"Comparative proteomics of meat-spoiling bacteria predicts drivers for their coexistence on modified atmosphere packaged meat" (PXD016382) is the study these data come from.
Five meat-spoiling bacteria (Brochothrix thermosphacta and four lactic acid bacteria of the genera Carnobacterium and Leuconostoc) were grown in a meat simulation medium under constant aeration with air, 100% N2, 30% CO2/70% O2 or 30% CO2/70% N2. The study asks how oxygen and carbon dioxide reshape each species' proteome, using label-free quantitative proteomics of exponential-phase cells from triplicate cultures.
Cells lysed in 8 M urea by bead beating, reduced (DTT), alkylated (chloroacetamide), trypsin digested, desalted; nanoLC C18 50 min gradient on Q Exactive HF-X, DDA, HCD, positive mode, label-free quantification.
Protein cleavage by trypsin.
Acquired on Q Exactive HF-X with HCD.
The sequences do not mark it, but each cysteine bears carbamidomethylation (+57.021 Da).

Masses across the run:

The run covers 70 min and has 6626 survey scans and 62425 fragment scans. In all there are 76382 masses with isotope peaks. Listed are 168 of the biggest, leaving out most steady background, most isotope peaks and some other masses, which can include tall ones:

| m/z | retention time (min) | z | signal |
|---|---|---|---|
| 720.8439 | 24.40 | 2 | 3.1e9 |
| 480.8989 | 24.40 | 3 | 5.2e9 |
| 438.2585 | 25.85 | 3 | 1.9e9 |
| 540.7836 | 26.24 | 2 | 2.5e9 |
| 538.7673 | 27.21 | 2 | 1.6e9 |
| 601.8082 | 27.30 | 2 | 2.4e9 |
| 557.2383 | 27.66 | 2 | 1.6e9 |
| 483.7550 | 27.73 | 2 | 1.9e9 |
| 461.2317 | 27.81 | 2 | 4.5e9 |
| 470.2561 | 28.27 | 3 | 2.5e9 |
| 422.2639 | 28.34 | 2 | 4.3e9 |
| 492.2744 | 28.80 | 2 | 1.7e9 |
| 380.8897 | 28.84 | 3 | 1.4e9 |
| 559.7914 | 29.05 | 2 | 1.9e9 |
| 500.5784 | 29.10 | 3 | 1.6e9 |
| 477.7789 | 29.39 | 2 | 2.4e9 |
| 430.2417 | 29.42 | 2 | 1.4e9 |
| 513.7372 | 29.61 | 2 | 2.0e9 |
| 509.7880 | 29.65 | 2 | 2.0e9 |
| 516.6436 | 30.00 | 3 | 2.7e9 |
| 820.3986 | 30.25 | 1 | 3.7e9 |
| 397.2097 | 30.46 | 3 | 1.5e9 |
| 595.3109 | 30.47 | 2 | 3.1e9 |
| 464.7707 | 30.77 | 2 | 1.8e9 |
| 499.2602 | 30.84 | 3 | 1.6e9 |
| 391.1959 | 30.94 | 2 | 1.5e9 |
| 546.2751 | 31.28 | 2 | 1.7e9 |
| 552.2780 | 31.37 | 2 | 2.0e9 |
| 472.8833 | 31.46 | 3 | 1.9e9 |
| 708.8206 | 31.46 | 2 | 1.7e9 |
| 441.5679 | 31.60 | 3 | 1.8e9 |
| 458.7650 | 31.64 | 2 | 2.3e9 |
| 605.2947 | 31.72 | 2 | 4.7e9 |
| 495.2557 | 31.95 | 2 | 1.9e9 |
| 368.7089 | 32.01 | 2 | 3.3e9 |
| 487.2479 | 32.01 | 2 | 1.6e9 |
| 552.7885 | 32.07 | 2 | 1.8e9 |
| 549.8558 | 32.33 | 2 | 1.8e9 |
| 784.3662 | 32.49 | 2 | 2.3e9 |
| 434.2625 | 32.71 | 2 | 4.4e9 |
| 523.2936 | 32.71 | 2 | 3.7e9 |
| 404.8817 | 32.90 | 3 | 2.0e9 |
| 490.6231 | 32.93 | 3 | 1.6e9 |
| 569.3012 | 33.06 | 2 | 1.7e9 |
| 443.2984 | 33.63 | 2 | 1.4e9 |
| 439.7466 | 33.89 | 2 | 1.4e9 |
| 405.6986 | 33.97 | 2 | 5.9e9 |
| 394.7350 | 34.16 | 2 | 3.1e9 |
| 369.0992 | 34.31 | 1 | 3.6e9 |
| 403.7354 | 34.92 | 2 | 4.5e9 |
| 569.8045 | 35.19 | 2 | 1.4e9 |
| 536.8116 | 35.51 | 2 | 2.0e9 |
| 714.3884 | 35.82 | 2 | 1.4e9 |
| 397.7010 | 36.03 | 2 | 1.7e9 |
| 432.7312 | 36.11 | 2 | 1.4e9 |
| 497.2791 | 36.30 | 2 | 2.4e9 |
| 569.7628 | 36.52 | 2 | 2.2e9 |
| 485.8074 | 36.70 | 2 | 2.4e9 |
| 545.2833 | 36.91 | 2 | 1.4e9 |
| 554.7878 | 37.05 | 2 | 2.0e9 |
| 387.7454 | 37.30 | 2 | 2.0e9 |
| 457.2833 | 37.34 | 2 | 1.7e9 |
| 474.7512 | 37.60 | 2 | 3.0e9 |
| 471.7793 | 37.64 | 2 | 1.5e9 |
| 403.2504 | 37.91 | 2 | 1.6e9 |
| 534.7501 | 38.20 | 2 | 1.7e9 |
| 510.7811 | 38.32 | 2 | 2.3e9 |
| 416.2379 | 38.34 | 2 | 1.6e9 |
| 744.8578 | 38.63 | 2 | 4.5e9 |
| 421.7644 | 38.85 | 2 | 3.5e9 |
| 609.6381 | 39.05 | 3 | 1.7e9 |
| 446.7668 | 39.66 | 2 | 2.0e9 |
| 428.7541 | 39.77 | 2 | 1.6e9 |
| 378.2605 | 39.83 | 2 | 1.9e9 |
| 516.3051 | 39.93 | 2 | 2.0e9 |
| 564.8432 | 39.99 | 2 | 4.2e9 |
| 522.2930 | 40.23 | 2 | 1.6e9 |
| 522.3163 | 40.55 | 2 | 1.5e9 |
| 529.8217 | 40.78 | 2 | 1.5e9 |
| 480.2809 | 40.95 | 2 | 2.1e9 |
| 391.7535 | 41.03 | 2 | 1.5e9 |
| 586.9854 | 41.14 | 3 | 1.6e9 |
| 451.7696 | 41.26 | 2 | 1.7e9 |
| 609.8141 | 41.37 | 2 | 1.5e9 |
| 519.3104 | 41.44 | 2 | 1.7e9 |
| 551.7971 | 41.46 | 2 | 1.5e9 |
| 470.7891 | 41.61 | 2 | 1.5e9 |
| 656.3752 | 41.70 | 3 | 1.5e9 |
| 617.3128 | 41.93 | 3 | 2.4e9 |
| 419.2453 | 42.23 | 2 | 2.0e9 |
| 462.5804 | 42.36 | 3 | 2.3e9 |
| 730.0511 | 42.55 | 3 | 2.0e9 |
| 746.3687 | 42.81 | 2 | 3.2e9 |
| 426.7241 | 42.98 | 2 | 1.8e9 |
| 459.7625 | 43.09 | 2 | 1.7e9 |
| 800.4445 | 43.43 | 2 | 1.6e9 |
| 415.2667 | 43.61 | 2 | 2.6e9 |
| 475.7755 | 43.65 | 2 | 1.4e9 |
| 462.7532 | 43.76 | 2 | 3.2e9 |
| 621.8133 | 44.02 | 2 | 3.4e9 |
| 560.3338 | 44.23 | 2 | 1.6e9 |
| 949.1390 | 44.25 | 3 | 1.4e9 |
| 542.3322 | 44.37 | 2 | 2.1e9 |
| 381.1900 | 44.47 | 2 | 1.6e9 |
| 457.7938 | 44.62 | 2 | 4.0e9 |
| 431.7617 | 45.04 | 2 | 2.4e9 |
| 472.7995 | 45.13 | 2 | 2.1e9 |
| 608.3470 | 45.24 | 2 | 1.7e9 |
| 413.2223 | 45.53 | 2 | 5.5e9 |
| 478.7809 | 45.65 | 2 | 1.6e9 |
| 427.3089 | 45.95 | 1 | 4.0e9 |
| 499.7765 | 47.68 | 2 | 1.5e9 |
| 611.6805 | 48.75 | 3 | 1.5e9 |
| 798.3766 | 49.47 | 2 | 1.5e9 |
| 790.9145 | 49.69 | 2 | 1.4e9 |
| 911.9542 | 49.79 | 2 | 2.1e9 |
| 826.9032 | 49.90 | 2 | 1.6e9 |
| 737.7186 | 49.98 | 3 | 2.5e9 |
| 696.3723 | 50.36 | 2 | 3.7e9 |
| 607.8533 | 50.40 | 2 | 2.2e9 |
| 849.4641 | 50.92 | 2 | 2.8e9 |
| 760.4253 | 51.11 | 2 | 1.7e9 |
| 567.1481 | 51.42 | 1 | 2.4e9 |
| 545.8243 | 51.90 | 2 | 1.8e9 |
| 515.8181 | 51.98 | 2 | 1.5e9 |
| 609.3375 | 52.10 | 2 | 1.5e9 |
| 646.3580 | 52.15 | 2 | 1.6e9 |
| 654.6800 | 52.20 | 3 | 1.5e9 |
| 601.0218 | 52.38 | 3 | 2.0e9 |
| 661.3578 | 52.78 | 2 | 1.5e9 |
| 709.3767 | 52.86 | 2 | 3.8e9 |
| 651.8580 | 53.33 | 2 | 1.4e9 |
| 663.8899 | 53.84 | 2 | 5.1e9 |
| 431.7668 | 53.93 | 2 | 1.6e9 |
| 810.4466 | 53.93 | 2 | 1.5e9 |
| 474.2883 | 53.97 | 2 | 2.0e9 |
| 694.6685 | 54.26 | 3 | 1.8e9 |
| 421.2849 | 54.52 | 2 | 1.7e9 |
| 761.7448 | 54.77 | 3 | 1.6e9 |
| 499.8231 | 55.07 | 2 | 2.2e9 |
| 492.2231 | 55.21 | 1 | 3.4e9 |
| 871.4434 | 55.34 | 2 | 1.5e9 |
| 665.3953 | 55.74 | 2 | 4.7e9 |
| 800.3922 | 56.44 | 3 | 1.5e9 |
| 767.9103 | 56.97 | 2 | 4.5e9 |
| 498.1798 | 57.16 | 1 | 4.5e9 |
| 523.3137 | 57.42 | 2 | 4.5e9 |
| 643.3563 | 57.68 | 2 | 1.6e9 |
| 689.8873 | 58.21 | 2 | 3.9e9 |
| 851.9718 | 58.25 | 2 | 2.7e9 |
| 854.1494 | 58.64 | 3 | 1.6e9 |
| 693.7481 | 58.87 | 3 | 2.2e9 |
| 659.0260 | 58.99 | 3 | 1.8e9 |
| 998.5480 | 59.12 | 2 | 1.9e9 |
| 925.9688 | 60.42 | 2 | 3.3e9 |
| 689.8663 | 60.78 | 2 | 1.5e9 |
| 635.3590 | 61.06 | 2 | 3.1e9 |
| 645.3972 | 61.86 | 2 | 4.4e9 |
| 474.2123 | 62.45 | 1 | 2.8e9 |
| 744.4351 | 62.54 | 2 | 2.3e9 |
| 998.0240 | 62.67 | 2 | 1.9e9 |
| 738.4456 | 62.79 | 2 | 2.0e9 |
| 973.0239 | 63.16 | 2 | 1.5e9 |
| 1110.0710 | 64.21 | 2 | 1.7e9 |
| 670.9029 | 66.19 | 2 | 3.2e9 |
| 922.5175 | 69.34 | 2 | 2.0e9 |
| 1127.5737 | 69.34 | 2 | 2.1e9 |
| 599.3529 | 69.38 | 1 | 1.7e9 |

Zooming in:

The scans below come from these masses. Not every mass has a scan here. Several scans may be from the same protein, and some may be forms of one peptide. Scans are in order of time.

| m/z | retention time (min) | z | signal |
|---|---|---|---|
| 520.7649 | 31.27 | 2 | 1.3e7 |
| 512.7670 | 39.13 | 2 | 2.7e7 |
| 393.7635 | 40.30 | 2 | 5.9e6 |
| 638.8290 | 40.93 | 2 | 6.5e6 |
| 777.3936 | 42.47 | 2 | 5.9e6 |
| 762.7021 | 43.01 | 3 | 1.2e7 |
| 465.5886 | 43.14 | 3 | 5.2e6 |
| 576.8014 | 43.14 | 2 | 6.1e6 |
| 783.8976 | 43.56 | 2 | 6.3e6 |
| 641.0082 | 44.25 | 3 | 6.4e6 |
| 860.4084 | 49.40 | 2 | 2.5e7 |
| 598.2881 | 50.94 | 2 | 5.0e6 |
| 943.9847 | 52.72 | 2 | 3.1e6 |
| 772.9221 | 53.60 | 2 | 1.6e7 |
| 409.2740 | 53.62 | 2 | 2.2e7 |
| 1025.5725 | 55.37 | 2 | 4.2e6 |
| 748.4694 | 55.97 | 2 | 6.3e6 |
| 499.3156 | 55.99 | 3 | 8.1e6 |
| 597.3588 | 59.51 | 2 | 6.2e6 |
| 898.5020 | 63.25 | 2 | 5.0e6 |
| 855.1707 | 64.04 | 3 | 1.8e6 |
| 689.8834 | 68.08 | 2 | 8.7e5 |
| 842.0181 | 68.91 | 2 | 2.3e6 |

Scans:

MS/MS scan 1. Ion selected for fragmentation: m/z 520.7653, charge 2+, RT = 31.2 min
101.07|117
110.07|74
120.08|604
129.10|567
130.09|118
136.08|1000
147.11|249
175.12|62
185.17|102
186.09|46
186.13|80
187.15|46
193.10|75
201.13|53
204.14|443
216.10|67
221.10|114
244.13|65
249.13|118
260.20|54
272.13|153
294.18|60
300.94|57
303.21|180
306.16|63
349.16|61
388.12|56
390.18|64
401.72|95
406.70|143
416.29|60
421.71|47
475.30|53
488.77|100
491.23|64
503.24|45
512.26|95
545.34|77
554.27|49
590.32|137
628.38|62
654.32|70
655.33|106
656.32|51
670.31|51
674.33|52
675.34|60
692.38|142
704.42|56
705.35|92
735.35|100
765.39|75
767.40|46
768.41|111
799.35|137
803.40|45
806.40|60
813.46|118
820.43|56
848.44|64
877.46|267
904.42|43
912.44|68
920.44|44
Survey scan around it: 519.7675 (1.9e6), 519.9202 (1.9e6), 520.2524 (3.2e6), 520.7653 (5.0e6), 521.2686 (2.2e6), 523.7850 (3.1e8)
Peptide call: YGQM[Oxidation]ELVGK
ID confidence: very high
Annotated peaks:
immonium Q 101.07
y(1)-18 129.10
y(1)-17 130.09
immonium Y 136.08
y(1) 147.11
y(2)-18 186.13
a(2) 193.10
y(2) 204.14
b(2) 221.10
y(3) 303.21
b(3) 349.16
int M[Oxidation]EL 390.18
y(7)-18^2+ 401.72
y(4) 416.29
prec-17^2+ 512.26
y(5) 545.34
b(6)-64 674.33
y(6) 692.38
y(7)-17 803.40
y(8)-64 813.46
y(7) 820.43
y(8) 877.46
Another precursor seems to contribute: M[Oxidation]KNTFNTDDTNLK, charge 3, m/z 519.92; its peaks: y(2) 260.20, y(4) 475.30, b(4) 491.23, y(5) 590.32, y(6) 705.35, y(7) 806.40, y(8) 920.44

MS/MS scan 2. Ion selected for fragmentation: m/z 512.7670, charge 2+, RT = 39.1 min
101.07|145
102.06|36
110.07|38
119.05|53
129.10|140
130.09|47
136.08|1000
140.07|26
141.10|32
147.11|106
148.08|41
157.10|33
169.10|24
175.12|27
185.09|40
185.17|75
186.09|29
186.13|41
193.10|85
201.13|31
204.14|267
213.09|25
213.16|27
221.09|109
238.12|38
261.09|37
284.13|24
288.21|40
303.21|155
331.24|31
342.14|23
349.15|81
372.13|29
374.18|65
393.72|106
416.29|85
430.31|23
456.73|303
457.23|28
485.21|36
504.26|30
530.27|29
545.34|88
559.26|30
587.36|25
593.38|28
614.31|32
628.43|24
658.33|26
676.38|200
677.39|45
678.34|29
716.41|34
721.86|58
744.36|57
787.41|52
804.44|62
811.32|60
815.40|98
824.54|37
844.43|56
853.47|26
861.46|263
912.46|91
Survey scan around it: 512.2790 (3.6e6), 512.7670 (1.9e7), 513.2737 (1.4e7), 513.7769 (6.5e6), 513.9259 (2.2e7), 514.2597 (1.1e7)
Against scan 1, the neutral mass is about 16.00 Da lighter. Recurring here: scan 1's b(2), b(3), y(1), y(2), y(3), y(4) and y(5). Moved by the same mass: that scan's y(6) to 676.38, y(7) to 804.44, y(8) to 861.46.
Peptide call: YGQMELVGK
ID confidence: very high
Annotated peaks:
immonium Q 101.07
immonium E 102.06
y(1)-18 129.10
y(1)-17 130.09
immonium Y 136.08
y(1) 147.11
int VG 157.10
int LV-28 185.17
int GQ 186.09
y(2)-18 186.13
a(2) 193.10
y(2) 204.14
int LV 213.16
b(2) 221.09
int ME 261.09
y(3) 303.21
b(3) 349.15
int MEL 374.18
y(7)-18^2+ 393.72
y(4) 416.29
prec-17^2+ 504.26
y(5) 545.34
y(6) 676.38
y(7)-17 787.41
y(7) 804.44
y(8)-17 844.43
y(8) 861.46
Another precursor seems to contribute: IPADVYGYK, charge 2, m/z 513.28; its peaks: y(4) 530.27, y(6) 744.36, y(7) 815.40, y(8) 912.46

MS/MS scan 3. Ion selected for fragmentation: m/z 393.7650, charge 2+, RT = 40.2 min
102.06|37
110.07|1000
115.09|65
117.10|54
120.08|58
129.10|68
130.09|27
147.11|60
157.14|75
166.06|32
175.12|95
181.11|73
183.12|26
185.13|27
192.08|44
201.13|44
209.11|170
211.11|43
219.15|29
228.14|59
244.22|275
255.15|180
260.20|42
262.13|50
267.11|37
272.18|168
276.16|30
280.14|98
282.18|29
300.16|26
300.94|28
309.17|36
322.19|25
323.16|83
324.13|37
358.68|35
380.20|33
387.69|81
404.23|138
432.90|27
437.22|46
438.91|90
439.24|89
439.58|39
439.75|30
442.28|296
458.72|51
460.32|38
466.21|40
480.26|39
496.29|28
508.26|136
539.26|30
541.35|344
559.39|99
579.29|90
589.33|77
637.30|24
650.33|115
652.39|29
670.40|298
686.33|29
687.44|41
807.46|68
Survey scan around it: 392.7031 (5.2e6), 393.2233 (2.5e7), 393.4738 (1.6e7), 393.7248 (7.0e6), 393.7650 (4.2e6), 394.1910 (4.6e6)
Peptide call: VQVSIIK
ID confidence: high
Annotated peaks:
y(1)-18 129.10
y(1)-17 130.09
y(1) 147.11
b(2)-17 211.11
b(2) 228.14
y(2) 260.20
y(4) 460.32
y(5) 559.39
y(6) 687.44
Another precursor seems to contribute: LAAHADLAHEVGIPR, charge 4, m/z 393.22; its peaks: y(1) 175.12, b(2) 185.13, y(2) 272.18, y(4) 442.28, y(5) 541.35, b(6) 579.29, y(6) 670.40, y(7) 807.46

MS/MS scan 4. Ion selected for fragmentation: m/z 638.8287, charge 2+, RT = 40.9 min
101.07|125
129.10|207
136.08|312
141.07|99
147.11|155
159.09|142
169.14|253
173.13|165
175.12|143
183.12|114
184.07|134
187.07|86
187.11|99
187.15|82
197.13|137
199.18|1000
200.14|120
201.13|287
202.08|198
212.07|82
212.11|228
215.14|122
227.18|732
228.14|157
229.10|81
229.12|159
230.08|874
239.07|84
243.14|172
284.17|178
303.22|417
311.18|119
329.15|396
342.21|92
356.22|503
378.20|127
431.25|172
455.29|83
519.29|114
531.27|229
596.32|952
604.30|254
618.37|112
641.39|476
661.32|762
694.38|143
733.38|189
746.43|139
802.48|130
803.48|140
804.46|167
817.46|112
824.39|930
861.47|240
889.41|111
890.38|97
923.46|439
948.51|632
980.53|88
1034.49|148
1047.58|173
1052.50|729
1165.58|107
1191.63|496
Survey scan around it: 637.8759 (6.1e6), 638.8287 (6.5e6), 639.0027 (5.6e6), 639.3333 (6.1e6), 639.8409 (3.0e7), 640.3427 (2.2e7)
Peptide call: NDVSGYPIFHK
ID confidence: very high
Annotated peaks:
y(1)-18 129.10
immonium Y 136.08
y(1) 147.11
a(2) 202.08
b(2)-18 212.07
b(2) 230.08
y(2) 284.17
b(3) 329.15
y(3) 431.25
y(5) 641.39
y(7) 861.47
y(8) 948.51
y(9) 1047.58
Another precursor seems to contribute: ADLNNPVPNYAQVTDKR, charge 3, m/z 639.00; its peaks: y(1) 175.12, b(2) 187.07, y(2) 303.22, y(4) 519.29, y(5) 618.37, y(6) 746.43, y(7) 817.46, y(8) 980.53, y(10) 1191.63

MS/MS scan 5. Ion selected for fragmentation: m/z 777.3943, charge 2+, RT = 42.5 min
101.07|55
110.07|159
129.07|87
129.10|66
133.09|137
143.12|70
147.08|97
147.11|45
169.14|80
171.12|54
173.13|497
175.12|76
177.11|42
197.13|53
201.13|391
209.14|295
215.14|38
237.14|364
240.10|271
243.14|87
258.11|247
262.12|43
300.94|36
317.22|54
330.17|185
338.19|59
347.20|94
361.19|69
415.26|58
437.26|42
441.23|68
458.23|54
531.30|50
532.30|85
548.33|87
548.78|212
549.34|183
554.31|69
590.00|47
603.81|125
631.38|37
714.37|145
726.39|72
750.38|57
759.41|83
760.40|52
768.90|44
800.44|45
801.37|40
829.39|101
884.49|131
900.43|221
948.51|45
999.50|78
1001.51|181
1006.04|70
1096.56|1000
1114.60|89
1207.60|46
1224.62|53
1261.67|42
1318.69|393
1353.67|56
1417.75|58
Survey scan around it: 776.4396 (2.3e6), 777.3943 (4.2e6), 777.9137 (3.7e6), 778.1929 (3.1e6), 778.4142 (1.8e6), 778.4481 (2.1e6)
Peptide call: SIEQPVADNYVYR
ID confidence: very high
Annotated peaks:
immonium Q 101.07
int VA-28 143.12
int PV-28 169.14
int VA 171.12
a(2) 173.13
y(1) 175.12
int PV 197.13
b(2) 201.13
int IE-28 215.14
int EQ-18 240.10
int IE 243.14
int EQ 258.11
b(3) 330.17
y(2) 338.19
y(3) 437.26
b(4) 458.23
y(9)^2+ 548.78
y(10)-18^2+ 603.81
y(5) 714.37
y(6) 829.39
y(7) 900.43
y(8) 999.50
y(9) 1096.56
y(10)-17 1207.60
y(10) 1224.62
y(11) 1353.67
Another precursor seems to contribute: HVGFIGGQEGEVIGR, charge 2, m/z 777.92; its peaks: b(2) 237.14, b(4) 441.23, b(5) 554.31, y(7) 759.41, y(10) 1001.51, y(11) 1114.60, y(12) 1261.67, y(13) 1318.69, y(14) 1417.75

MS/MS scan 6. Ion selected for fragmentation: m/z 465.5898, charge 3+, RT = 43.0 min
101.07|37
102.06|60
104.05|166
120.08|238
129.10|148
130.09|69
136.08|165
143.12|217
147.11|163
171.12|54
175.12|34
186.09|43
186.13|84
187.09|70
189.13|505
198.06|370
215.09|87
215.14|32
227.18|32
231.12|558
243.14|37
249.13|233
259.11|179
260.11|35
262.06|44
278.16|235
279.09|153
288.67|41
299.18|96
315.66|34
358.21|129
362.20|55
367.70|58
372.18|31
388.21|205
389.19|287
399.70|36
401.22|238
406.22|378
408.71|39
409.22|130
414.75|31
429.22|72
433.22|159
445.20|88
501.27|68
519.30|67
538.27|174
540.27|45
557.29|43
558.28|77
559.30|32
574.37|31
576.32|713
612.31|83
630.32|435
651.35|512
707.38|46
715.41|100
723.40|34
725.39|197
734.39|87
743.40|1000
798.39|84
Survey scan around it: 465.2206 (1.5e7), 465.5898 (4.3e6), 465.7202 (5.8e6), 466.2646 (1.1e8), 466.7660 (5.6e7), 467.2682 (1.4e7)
Peptide call: YGQMELVGKLEK
ID confidence: low
Annotated peaks:
immonium M 104.05
y(1)-17 130.09
immonium Y 136.08
y(1) 147.11
y(5) 574.37

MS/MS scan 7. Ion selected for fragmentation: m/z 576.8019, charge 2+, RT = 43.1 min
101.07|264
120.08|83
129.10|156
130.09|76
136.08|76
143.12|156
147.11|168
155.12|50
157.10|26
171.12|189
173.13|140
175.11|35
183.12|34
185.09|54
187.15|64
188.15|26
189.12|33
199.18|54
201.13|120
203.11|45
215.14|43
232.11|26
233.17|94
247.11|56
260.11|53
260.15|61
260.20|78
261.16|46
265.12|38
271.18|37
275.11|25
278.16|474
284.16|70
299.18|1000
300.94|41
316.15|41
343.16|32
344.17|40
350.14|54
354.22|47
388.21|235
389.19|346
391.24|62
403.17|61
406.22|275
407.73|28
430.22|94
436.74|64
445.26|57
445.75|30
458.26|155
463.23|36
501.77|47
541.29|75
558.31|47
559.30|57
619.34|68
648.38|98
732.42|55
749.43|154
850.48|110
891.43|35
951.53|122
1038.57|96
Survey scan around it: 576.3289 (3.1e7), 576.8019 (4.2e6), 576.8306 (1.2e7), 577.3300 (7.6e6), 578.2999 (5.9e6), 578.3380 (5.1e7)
Peptide call: EYQLTEELK
ID confidence: moderate
Annotated peaks:
y(1)-17 130.09
immonium Y 136.08
y(1) 147.11
y(2) 260.20
a(2) 265.12
b(2)-18 275.11
b(3)-18 403.17
y(5) 619.34
y(6) 732.42

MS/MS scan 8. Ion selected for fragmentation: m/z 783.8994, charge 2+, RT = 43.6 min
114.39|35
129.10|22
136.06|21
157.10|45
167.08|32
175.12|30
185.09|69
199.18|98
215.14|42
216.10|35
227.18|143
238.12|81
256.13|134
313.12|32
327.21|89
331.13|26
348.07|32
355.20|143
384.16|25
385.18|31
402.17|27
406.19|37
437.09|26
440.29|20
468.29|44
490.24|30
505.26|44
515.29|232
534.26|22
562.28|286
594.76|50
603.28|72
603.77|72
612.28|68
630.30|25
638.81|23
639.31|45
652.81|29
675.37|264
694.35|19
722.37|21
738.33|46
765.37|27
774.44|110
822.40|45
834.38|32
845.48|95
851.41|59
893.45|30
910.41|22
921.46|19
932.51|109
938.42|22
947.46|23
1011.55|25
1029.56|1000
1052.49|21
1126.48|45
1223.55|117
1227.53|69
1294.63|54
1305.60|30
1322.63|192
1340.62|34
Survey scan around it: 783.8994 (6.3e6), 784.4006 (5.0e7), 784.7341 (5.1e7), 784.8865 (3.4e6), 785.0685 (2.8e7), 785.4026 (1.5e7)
Peptide call: ILITSEDNFGNESK
ID confidence: high
Annotated peaks:
y(1)-18 129.10
a(2) 199.18
b(2) 227.18
y(5) 534.26
y(8) 910.41
y(10) 1126.48
y(11) 1227.53
y(12) 1340.62

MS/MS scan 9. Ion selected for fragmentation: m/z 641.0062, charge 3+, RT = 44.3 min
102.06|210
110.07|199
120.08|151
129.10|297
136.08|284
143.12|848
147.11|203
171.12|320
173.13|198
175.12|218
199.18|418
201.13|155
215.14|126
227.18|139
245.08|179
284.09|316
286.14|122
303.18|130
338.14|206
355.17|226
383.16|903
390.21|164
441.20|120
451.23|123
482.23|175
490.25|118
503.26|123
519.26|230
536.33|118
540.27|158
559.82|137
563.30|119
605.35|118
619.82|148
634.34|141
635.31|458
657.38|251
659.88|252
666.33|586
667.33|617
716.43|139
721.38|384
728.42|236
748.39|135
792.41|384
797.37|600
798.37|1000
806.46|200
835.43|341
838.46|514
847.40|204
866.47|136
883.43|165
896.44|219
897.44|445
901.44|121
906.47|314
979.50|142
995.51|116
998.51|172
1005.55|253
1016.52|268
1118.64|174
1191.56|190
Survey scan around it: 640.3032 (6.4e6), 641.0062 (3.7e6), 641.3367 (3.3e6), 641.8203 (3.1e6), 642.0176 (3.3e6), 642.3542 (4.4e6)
Peptide call: LTHLAYSTEIASAM[Oxidation]LQR
ID confidence: high
Annotated peaks:
immonium E 102.06
immonium H 110.07
immonium Y 136.08
y(1) 175.12
b(2) 215.14
y(2) 303.18
b(5) 536.33
y(4) 563.30
y(5) 634.34
y(6)-64 657.38
y(6) 721.38
y(7)-64 728.42
y(7) 792.41
b(9)-18 998.51
b(9) 1016.52

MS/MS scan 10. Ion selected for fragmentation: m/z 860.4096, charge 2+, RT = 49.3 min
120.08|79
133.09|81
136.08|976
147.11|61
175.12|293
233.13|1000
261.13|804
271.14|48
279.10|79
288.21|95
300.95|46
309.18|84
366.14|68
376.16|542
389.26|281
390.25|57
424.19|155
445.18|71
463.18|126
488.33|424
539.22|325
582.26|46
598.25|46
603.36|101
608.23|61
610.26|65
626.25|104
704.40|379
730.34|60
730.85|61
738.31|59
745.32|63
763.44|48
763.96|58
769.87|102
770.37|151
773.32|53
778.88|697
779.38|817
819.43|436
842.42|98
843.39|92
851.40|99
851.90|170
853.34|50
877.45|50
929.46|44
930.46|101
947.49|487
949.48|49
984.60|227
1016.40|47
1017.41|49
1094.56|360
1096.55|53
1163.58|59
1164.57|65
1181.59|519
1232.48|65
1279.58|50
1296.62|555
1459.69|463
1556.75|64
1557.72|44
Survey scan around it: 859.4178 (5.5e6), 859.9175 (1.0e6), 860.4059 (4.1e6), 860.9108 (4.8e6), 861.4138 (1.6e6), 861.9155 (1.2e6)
Peptide call: YPYDSFQDTDVTLR
ID confidence: very high
Annotated peaks:
immonium F 120.08
immonium Y 136.08
y(1) 175.12
a(2) 233.13
b(2) 261.13
int YD 279.10
y(2) 288.21
int YDS 366.14
int PYD 376.16
y(3) 389.26
b(3) 424.19
y(4) 488.33
b(4) 539.22
a(5) 598.25
y(5) 603.36
int PYDSF 610.26
b(5) 626.25
y(6) 704.40
int PYDSFQ 738.31
y(13)-18^2+ 769.87
y(13)-17^2+ 770.37
b(6) 773.32
y(13)^2+ 778.88
y(13)^2+ M+1 779.38
y(7) 819.43
prec-18^2+ 851.40
prec-18^2+ M+1 851.90
y(8)-17 930.46
y(8) 947.49
y(9) 1094.56
y(10)-18 1163.58
y(10)-17 1164.57
y(10) 1181.59
y(11) 1296.62
y(12) 1459.69
y(13) 1556.75

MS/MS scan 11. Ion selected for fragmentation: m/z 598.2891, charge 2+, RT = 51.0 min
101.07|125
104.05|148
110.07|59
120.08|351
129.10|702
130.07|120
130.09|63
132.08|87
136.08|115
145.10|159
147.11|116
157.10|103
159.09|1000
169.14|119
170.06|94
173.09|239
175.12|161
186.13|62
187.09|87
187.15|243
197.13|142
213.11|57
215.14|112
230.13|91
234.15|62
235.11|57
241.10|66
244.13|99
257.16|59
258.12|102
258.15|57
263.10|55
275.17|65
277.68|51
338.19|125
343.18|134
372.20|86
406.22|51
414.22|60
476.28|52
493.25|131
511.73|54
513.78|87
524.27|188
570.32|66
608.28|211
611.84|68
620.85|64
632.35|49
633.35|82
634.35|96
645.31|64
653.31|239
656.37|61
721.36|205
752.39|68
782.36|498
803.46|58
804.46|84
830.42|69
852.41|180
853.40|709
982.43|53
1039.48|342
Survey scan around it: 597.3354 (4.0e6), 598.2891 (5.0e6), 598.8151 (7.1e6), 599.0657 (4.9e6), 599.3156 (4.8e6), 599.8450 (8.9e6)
Peptide call: no confident match

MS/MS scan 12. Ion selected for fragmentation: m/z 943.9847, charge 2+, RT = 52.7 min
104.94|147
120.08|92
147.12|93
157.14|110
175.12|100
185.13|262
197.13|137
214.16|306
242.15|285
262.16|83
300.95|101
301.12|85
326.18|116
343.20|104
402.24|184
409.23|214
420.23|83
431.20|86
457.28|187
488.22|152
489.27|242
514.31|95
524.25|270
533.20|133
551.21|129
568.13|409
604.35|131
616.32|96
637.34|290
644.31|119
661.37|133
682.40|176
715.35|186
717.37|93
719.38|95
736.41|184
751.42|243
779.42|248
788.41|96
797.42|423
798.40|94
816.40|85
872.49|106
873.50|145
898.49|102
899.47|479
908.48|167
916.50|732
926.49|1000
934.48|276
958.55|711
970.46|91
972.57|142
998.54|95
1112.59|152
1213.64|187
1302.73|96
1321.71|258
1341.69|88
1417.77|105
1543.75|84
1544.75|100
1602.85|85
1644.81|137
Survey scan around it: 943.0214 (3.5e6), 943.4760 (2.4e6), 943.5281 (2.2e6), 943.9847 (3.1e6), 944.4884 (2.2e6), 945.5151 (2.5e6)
Peptide call: QLTSDQTNVYVIDFSR as its M+1 isotope
ID confidence: very high
Annotated peaks:
immonium F 120.08
y(1) 175.12
a(2) 214.16
b(2) 242.15
y(2) 262.16
b(3)-17 326.18
b(3) 343.20
y(3) 409.23
y(4) 524.25
y(5) 637.34
y(6)-17 719.38
y(6) 736.41
y(7) 899.47
prec-18^2+ 934.48
b(9)-17 970.46
y(8) 998.54
y(9) 1112.59
y(10) 1213.64
y(11) 1341.69
y(13) 1543.75
y(13) M+1 1544.75
y(14) 1644.81

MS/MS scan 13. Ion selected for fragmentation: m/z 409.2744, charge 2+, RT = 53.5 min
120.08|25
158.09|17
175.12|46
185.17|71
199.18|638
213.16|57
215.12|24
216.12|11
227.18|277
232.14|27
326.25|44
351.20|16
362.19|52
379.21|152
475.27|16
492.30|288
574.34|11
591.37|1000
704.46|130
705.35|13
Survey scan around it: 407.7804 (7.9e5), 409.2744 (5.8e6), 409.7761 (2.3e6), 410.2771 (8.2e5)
Peptide call: IIVLFGR
ID confidence: very high
Annotated peaks:
immonium F 120.08
y(1)-17 158.09
y(1) 175.12
int IV-28 185.17
a(2) 199.18
int IV 213.16
y(2)-17 215.12
b(2) 227.18
y(2) 232.14
b(3) 326.25
y(3)-17 362.19
y(3) 379.21
y(4)-17 475.27
y(4) 492.30
y(5)-17 574.34
y(5) 591.37
y(6) 704.46

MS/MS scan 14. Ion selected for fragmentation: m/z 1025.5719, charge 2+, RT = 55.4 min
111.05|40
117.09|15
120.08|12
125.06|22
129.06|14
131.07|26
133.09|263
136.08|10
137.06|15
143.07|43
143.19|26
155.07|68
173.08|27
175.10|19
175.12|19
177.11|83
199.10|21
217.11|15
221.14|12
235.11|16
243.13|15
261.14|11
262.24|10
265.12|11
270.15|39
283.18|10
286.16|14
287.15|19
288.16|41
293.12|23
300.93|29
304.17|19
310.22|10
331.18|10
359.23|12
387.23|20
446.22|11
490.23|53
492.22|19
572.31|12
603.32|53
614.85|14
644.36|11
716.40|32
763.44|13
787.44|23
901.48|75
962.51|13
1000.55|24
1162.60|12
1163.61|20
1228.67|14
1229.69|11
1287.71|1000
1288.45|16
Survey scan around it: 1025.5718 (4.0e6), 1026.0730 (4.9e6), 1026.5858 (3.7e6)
Peptide call: no confident match

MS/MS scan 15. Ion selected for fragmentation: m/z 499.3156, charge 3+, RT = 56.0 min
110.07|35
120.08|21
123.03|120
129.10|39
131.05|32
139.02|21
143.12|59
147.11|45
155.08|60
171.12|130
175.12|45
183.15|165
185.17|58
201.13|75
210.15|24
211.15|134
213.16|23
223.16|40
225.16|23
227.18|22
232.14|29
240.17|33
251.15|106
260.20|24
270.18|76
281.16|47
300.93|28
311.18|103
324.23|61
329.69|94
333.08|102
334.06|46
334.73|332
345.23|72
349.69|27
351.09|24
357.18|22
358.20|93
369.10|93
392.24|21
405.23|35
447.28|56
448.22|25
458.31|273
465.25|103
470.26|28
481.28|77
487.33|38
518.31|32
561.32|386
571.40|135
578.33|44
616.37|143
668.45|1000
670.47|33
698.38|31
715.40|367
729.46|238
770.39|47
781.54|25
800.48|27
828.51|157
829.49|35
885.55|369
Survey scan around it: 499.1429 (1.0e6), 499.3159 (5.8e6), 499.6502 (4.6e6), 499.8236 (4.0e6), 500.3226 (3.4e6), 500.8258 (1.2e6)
Peptide call: HLPVNPGIPLLIGR
ID confidence: very high
Annotated peaks:
immonium H 110.07
int PG 155.08
y(1) 175.12
int LP-28 183.15
int LP 211.15
a(2) 223.16
int LL 227.18
y(2) 232.14
b(2) 251.15
b(5)^2+ 281.16
int PVN 311.18
int IPL 324.23
b(6)^2+ 329.69
y(6)^2+ 334.73
y(3) 345.23
b(7)-17^2+ 349.69
b(7)^2+ 358.20
b(4) 447.28
y(4) 458.31
int PVNPG 465.25
b(5) 561.32
y(5) 571.40
int PVNPGI 578.33
y(6) 668.45
b(7)-17 698.38
b(7) 715.40
y(7) 781.54
Another precursor seems to contribute: IGVIENLLK, charge 2, m/z 499.82; its peaks: y(1) 147.11, b(2) 171.12, y(2) 260.20, b(3) 270.18, y(4) 487.33, y(5) 616.37, y(6) 729.46, y(8) 885.55

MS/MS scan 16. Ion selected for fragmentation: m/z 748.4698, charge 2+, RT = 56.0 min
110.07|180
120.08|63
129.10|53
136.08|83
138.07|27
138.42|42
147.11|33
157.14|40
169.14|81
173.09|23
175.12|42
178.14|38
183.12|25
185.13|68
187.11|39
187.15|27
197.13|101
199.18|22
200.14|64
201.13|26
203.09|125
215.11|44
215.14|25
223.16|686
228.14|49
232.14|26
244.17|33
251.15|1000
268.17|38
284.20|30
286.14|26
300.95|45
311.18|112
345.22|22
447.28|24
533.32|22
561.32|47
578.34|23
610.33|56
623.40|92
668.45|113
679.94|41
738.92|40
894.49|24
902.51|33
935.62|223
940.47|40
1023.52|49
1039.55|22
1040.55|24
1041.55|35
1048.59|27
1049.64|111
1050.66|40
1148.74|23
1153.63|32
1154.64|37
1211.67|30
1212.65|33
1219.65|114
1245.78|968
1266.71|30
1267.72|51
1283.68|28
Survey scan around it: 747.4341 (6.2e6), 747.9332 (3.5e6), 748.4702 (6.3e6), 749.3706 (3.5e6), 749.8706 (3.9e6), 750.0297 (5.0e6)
Same neutral mass as scan 15, at another charge and at about the same time. Recurring here: that scan's b(2), b(4), b(5), y(1), y(2), y(3) and y(6).
Peptide call: HLPVNPGIPLLIGR
ID confidence: very high
Annotated peaks:
immonium H 110.07
int PV-28 169.14
y(1) 175.12
int PV 197.13
a(2) 223.16
y(2) 232.14
b(2) 251.15
int PGI 268.17
int LIG 284.20
int PVN 311.18
y(3) 345.22
b(4) 447.28
b(5) 561.32
int PVNPGI 578.34
y(12)^2+ 623.40
y(6) 668.45
y(13)^2+ 679.94
y(9) 935.62
y(11) 1148.74
y(12) 1245.78

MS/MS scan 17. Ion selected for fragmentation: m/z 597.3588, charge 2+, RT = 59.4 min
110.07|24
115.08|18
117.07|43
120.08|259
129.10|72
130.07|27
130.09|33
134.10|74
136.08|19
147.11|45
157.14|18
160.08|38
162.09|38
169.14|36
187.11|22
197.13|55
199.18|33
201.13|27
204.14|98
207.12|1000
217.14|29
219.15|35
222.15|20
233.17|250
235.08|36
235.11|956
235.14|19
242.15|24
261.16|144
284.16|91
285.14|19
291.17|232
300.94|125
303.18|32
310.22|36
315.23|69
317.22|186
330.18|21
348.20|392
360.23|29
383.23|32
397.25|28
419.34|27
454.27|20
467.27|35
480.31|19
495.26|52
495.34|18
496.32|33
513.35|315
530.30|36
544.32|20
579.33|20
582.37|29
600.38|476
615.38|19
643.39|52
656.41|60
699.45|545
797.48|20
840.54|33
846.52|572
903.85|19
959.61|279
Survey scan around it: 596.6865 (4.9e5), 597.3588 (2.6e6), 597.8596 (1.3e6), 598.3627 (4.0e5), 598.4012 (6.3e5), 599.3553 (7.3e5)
Peptide call: SFLFVSPVLGK
ID confidence: very high
Annotated peaks:
immonium F 120.08
y(1)-18 129.10
y(1)-17 130.09
y(1) 147.11
int PV-28 169.14
y(2)-17 187.11
int PV 197.13
y(2) 204.14
a(2) 207.12
int FL-28 233.17
b(2) 235.11
int FL 261.16
int VSP 284.16
int PVL 310.22
y(3) 317.22
b(3)-18 330.18
b(3) 348.20
int LFV 360.23
int VSPV 383.23
int SPVL 397.25
a(4) 467.27
y(9)^2+ 480.31
b(4) 495.26
y(5)-17 496.32
y(5) 513.35
y(6)-18 582.37
y(6) 600.38
y(7) 699.45
y(8) 846.52
y(9) 959.61

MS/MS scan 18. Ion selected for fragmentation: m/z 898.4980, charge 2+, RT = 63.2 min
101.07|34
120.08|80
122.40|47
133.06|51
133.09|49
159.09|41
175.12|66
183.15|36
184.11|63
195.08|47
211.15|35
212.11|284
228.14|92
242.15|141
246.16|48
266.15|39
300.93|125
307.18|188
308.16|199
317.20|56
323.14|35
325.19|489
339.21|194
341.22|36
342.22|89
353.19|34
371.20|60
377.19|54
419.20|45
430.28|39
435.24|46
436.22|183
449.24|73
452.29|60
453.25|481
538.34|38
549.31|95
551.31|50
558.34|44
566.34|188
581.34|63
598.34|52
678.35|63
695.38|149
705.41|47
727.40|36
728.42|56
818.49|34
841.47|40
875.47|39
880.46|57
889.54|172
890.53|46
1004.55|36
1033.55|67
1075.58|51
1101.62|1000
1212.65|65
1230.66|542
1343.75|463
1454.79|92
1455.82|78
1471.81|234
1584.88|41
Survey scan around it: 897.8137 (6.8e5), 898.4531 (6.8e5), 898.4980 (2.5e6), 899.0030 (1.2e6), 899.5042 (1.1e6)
Peptide call: NPLQIEPDALFQLAAR
ID confidence: very high
Annotated peaks:
immonium Q 101.07
immonium F 120.08
y(1) 175.12
int PL-28 183.15
a(2) 184.11
b(2)-17 195.08
int PL 211.15
b(2) 212.11
int LQ 242.15
y(2) 246.16
b(3)-18 307.18
b(3)-17 308.16
y(3) 317.20
b(3) 325.19
int PLQ 339.21
int QIE-18 353.19
int QIE 371.20
y(4) 430.28
b(4)-18 435.24
b(4)-17 436.22
int PLQI 452.29
b(4) 453.25
a(5) 538.34
b(5)-17 549.31
y(10)^2+ 551.31
y(5) 558.34
b(5) 566.34
int PLQIE 581.34
b(6)-17 678.35
b(6) 695.38
y(6) 705.41
y(13)-18^2+ 727.40
y(7) 818.49
y(15)^2+ 841.47
y(8) 889.54
y(9) 1004.55
y(10) 1101.62
y(11)-18 1212.65
y(11) 1230.66
y(12) 1343.75
y(13)-17 1454.79
y(13) 1471.81
y(14) 1584.88

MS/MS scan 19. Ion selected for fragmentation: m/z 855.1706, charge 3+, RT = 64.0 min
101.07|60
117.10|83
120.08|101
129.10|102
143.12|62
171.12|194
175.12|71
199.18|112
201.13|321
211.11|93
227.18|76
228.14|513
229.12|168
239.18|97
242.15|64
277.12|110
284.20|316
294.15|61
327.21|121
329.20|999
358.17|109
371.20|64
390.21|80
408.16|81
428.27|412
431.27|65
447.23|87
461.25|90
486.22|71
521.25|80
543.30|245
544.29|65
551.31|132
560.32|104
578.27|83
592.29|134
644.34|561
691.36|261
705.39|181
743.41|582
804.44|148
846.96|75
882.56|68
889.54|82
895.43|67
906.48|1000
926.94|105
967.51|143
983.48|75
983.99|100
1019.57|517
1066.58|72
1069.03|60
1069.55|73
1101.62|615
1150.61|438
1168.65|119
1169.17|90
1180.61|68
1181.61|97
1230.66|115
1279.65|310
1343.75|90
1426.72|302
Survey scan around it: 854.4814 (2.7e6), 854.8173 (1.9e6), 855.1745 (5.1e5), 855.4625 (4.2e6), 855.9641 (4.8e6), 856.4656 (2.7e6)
Relative to scan 18, this peptide measures about 767.51 Da heavier. The peaks in common include scan 18's y(1), y(8), y(10), y(10)^2+, y(11) and y(12).
Peptide call: VQVSIIKNPLQIEPDALFQLAAR
ID confidence: high
Annotated peaks:
immonium Q 101.07
immonium F 120.08
y(1) 175.12
b(2)-17 211.11
b(2) 228.14
b(3) 327.21
y(10)^2+ 551.31
b(8) 882.56
y(8) 889.54
y(10) 1101.62
y(11) 1230.66
y(12) 1343.75
Another precursor seems to contribute: VAIFEMLYVTDVPGR, charge 2, m/z 855.46; its peaks: b(2) 171.12, b(3) 284.20, y(3) 329.20, y(4) 428.27, b(4) 431.27, y(5) 543.30, b(5) 560.32, y(6) 644.34, b(6) 691.36, y(7) 743.41, b(7) 804.44, y(8) 906.48, b(8) 967.51, y(9) 1019.57, b(9) 1066.58, y(10) 1150.61, y(11) 1279.65, y(12) 1426.72

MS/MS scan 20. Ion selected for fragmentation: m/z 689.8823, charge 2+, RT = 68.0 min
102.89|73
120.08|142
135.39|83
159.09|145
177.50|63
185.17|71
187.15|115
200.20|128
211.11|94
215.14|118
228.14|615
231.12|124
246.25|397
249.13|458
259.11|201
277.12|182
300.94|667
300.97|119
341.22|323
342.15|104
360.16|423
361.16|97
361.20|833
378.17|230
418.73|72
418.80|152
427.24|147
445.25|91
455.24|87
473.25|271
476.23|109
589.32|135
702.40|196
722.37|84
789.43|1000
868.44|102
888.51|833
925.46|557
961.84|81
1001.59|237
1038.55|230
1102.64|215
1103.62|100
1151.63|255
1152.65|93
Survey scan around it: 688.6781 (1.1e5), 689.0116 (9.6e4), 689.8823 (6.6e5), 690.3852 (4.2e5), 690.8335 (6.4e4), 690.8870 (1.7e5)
Peptide call: EFTIVSILDWR
ID confidence: very high
Annotated peaks:
immonium F 120.08
immonium W 159.09
int TI-28 187.15
int TI 215.14
a(2) 249.13
b(2)-18 259.11
b(2) 277.12
b(3)-18 360.16
y(2) 361.20
b(3) 378.17
b(4)-18 473.25
y(3) 476.23
y(4) 589.32
y(5) 702.40
y(6) 789.43
y(7) 888.51
y(8) 1001.59
y(9) 1102.64

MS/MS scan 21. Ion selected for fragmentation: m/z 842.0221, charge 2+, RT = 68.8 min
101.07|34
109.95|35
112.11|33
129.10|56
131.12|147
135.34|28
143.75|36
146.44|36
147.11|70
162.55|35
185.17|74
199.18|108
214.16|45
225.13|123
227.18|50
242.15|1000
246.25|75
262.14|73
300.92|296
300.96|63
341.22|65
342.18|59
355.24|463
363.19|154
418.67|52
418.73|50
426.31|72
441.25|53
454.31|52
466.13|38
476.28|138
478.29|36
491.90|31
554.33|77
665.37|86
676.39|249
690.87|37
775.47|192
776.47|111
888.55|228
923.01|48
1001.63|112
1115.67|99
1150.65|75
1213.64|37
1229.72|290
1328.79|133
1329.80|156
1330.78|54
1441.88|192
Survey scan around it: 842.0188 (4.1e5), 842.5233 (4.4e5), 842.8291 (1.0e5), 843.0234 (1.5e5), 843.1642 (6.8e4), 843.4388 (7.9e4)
Peptide call: LQLVNNLLVSIITDK
ID confidence: very high
Annotated peaks:
immonium Q 101.07
y(1)-18 129.10
y(1) 147.11
int LL-28 199.18
a(2) 214.16
b(2)-17 225.13
int LL 227.18
b(2) 242.15
y(2) 262.14
int QLV 341.22
int NNL 342.18
b(3) 355.24
y(3) 363.19
a(4) 426.31
b(4) 454.31
y(4) 476.28
b(6)-17 665.37
y(6) 676.39
y(7) 775.47
y(14)-18^2+ 776.47
y(8) 888.55
y(9) 1001.63
y(10) 1115.67
y(11) 1229.72
y(12) 1328.79
y(12) M+1 1329.80
y(13) 1441.88

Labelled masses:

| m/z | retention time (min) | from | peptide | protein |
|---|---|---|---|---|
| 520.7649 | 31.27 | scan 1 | YGQM[Oxidation]ELVGK | SRPBCC domain-containing protein (A0AAW9KBR0) |
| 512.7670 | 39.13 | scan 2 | YGQMELVGK | SRPBCC domain-containing protein (A0AAW9KBR0) |
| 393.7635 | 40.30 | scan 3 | VQVSIIK | Phosphoribosyltransferase family protein (A0AAW9JVH8) |
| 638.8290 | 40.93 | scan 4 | NDVSGYPIFHK | Phosphoribosyltransferase family protein (A0AAW9JVH8) |
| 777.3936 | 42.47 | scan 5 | SIEQPVADNYVYR | Phosphoribosyltransferase family protein (A0AAW9JVH8) |
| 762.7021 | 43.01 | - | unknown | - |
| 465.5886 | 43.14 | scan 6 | YGQMELVGKLEK (uncertain) | SRPBCC domain-containing protein (A0AAW9KBR0), if the peptide is right |
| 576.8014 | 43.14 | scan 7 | EYQLTEELK (uncertain) | Phosphoribosyltransferase family protein (A0AAW9JVH8), if the peptide is right |
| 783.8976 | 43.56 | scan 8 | ILITSEDNFGNESK | Phosphoribosyltransferase family protein (A0AAW9JVH8) |
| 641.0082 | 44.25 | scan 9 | LTHLAYSTEIASAM[Oxidation]LQR | SPFH domain-containing protein (A0AAW9K509) |
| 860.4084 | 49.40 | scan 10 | YPYDSFQDTDVTLR | SPFH domain-containing protein (A0AAW9K509) |
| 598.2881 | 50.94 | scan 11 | unknown | - |
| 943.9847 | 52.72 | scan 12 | QLTSDQTNVYVIDFSR as its M+1 isotope | Phosphoribosyltransferase family protein (A0AAW9JVH8) |
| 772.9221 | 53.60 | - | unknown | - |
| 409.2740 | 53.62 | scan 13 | IIVLFGR | SPFH domain-containing protein (A0AAW9K509) |
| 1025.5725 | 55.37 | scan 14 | unknown | - |
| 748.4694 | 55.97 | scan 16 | HLPVNPGIPLLIGR | Phosphoribosyltransferase family protein (A0AAW9JVH8) |
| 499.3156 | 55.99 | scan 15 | HLPVNPGIPLLIGR | Phosphoribosyltransferase family protein (A0AAW9JVH8) |
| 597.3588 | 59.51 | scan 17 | SFLFVSPVLGK | Phosphoribosyltransferase family protein (A0AAW9JVH8) |
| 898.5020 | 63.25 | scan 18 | NPLQIEPDALFQLAAR | Phosphoribosyltransferase family protein (A0AAW9JVH8) |
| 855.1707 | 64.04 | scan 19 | VQVSIIKNPLQIEPDALFQLAAR | Phosphoribosyltransferase family protein (A0AAW9JVH8) |
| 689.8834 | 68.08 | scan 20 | EFTIVSILDWR | Phosphoribosyltransferase family protein (A0AAW9JVH8) |
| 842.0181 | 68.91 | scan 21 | LQLVNNLLVSIITDK | SPFH domain-containing protein (A0AAW9K509) |

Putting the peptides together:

- Scans 3, 4, 5, 8, 12, 15, 16, 17, 18, 19 and 20: 10 peptides of Phosphoribosyltransferase family protein (RAK27_13170, A0AAW9JVH8). These scans cover residues 15-37, 43-67, 212-222, 290-303, 379-389, 394-406 and 434-449 of its 461 residues. Scan 7 may belong here too.
- Scans 9, 10, 13 and 21: 4 peptides of SPFH domain-containing protein (RAK27_01820, A0AAW9K509). These scans cover residues 72-78, 164-177, 207-223 and 265-279 of its 291 residues.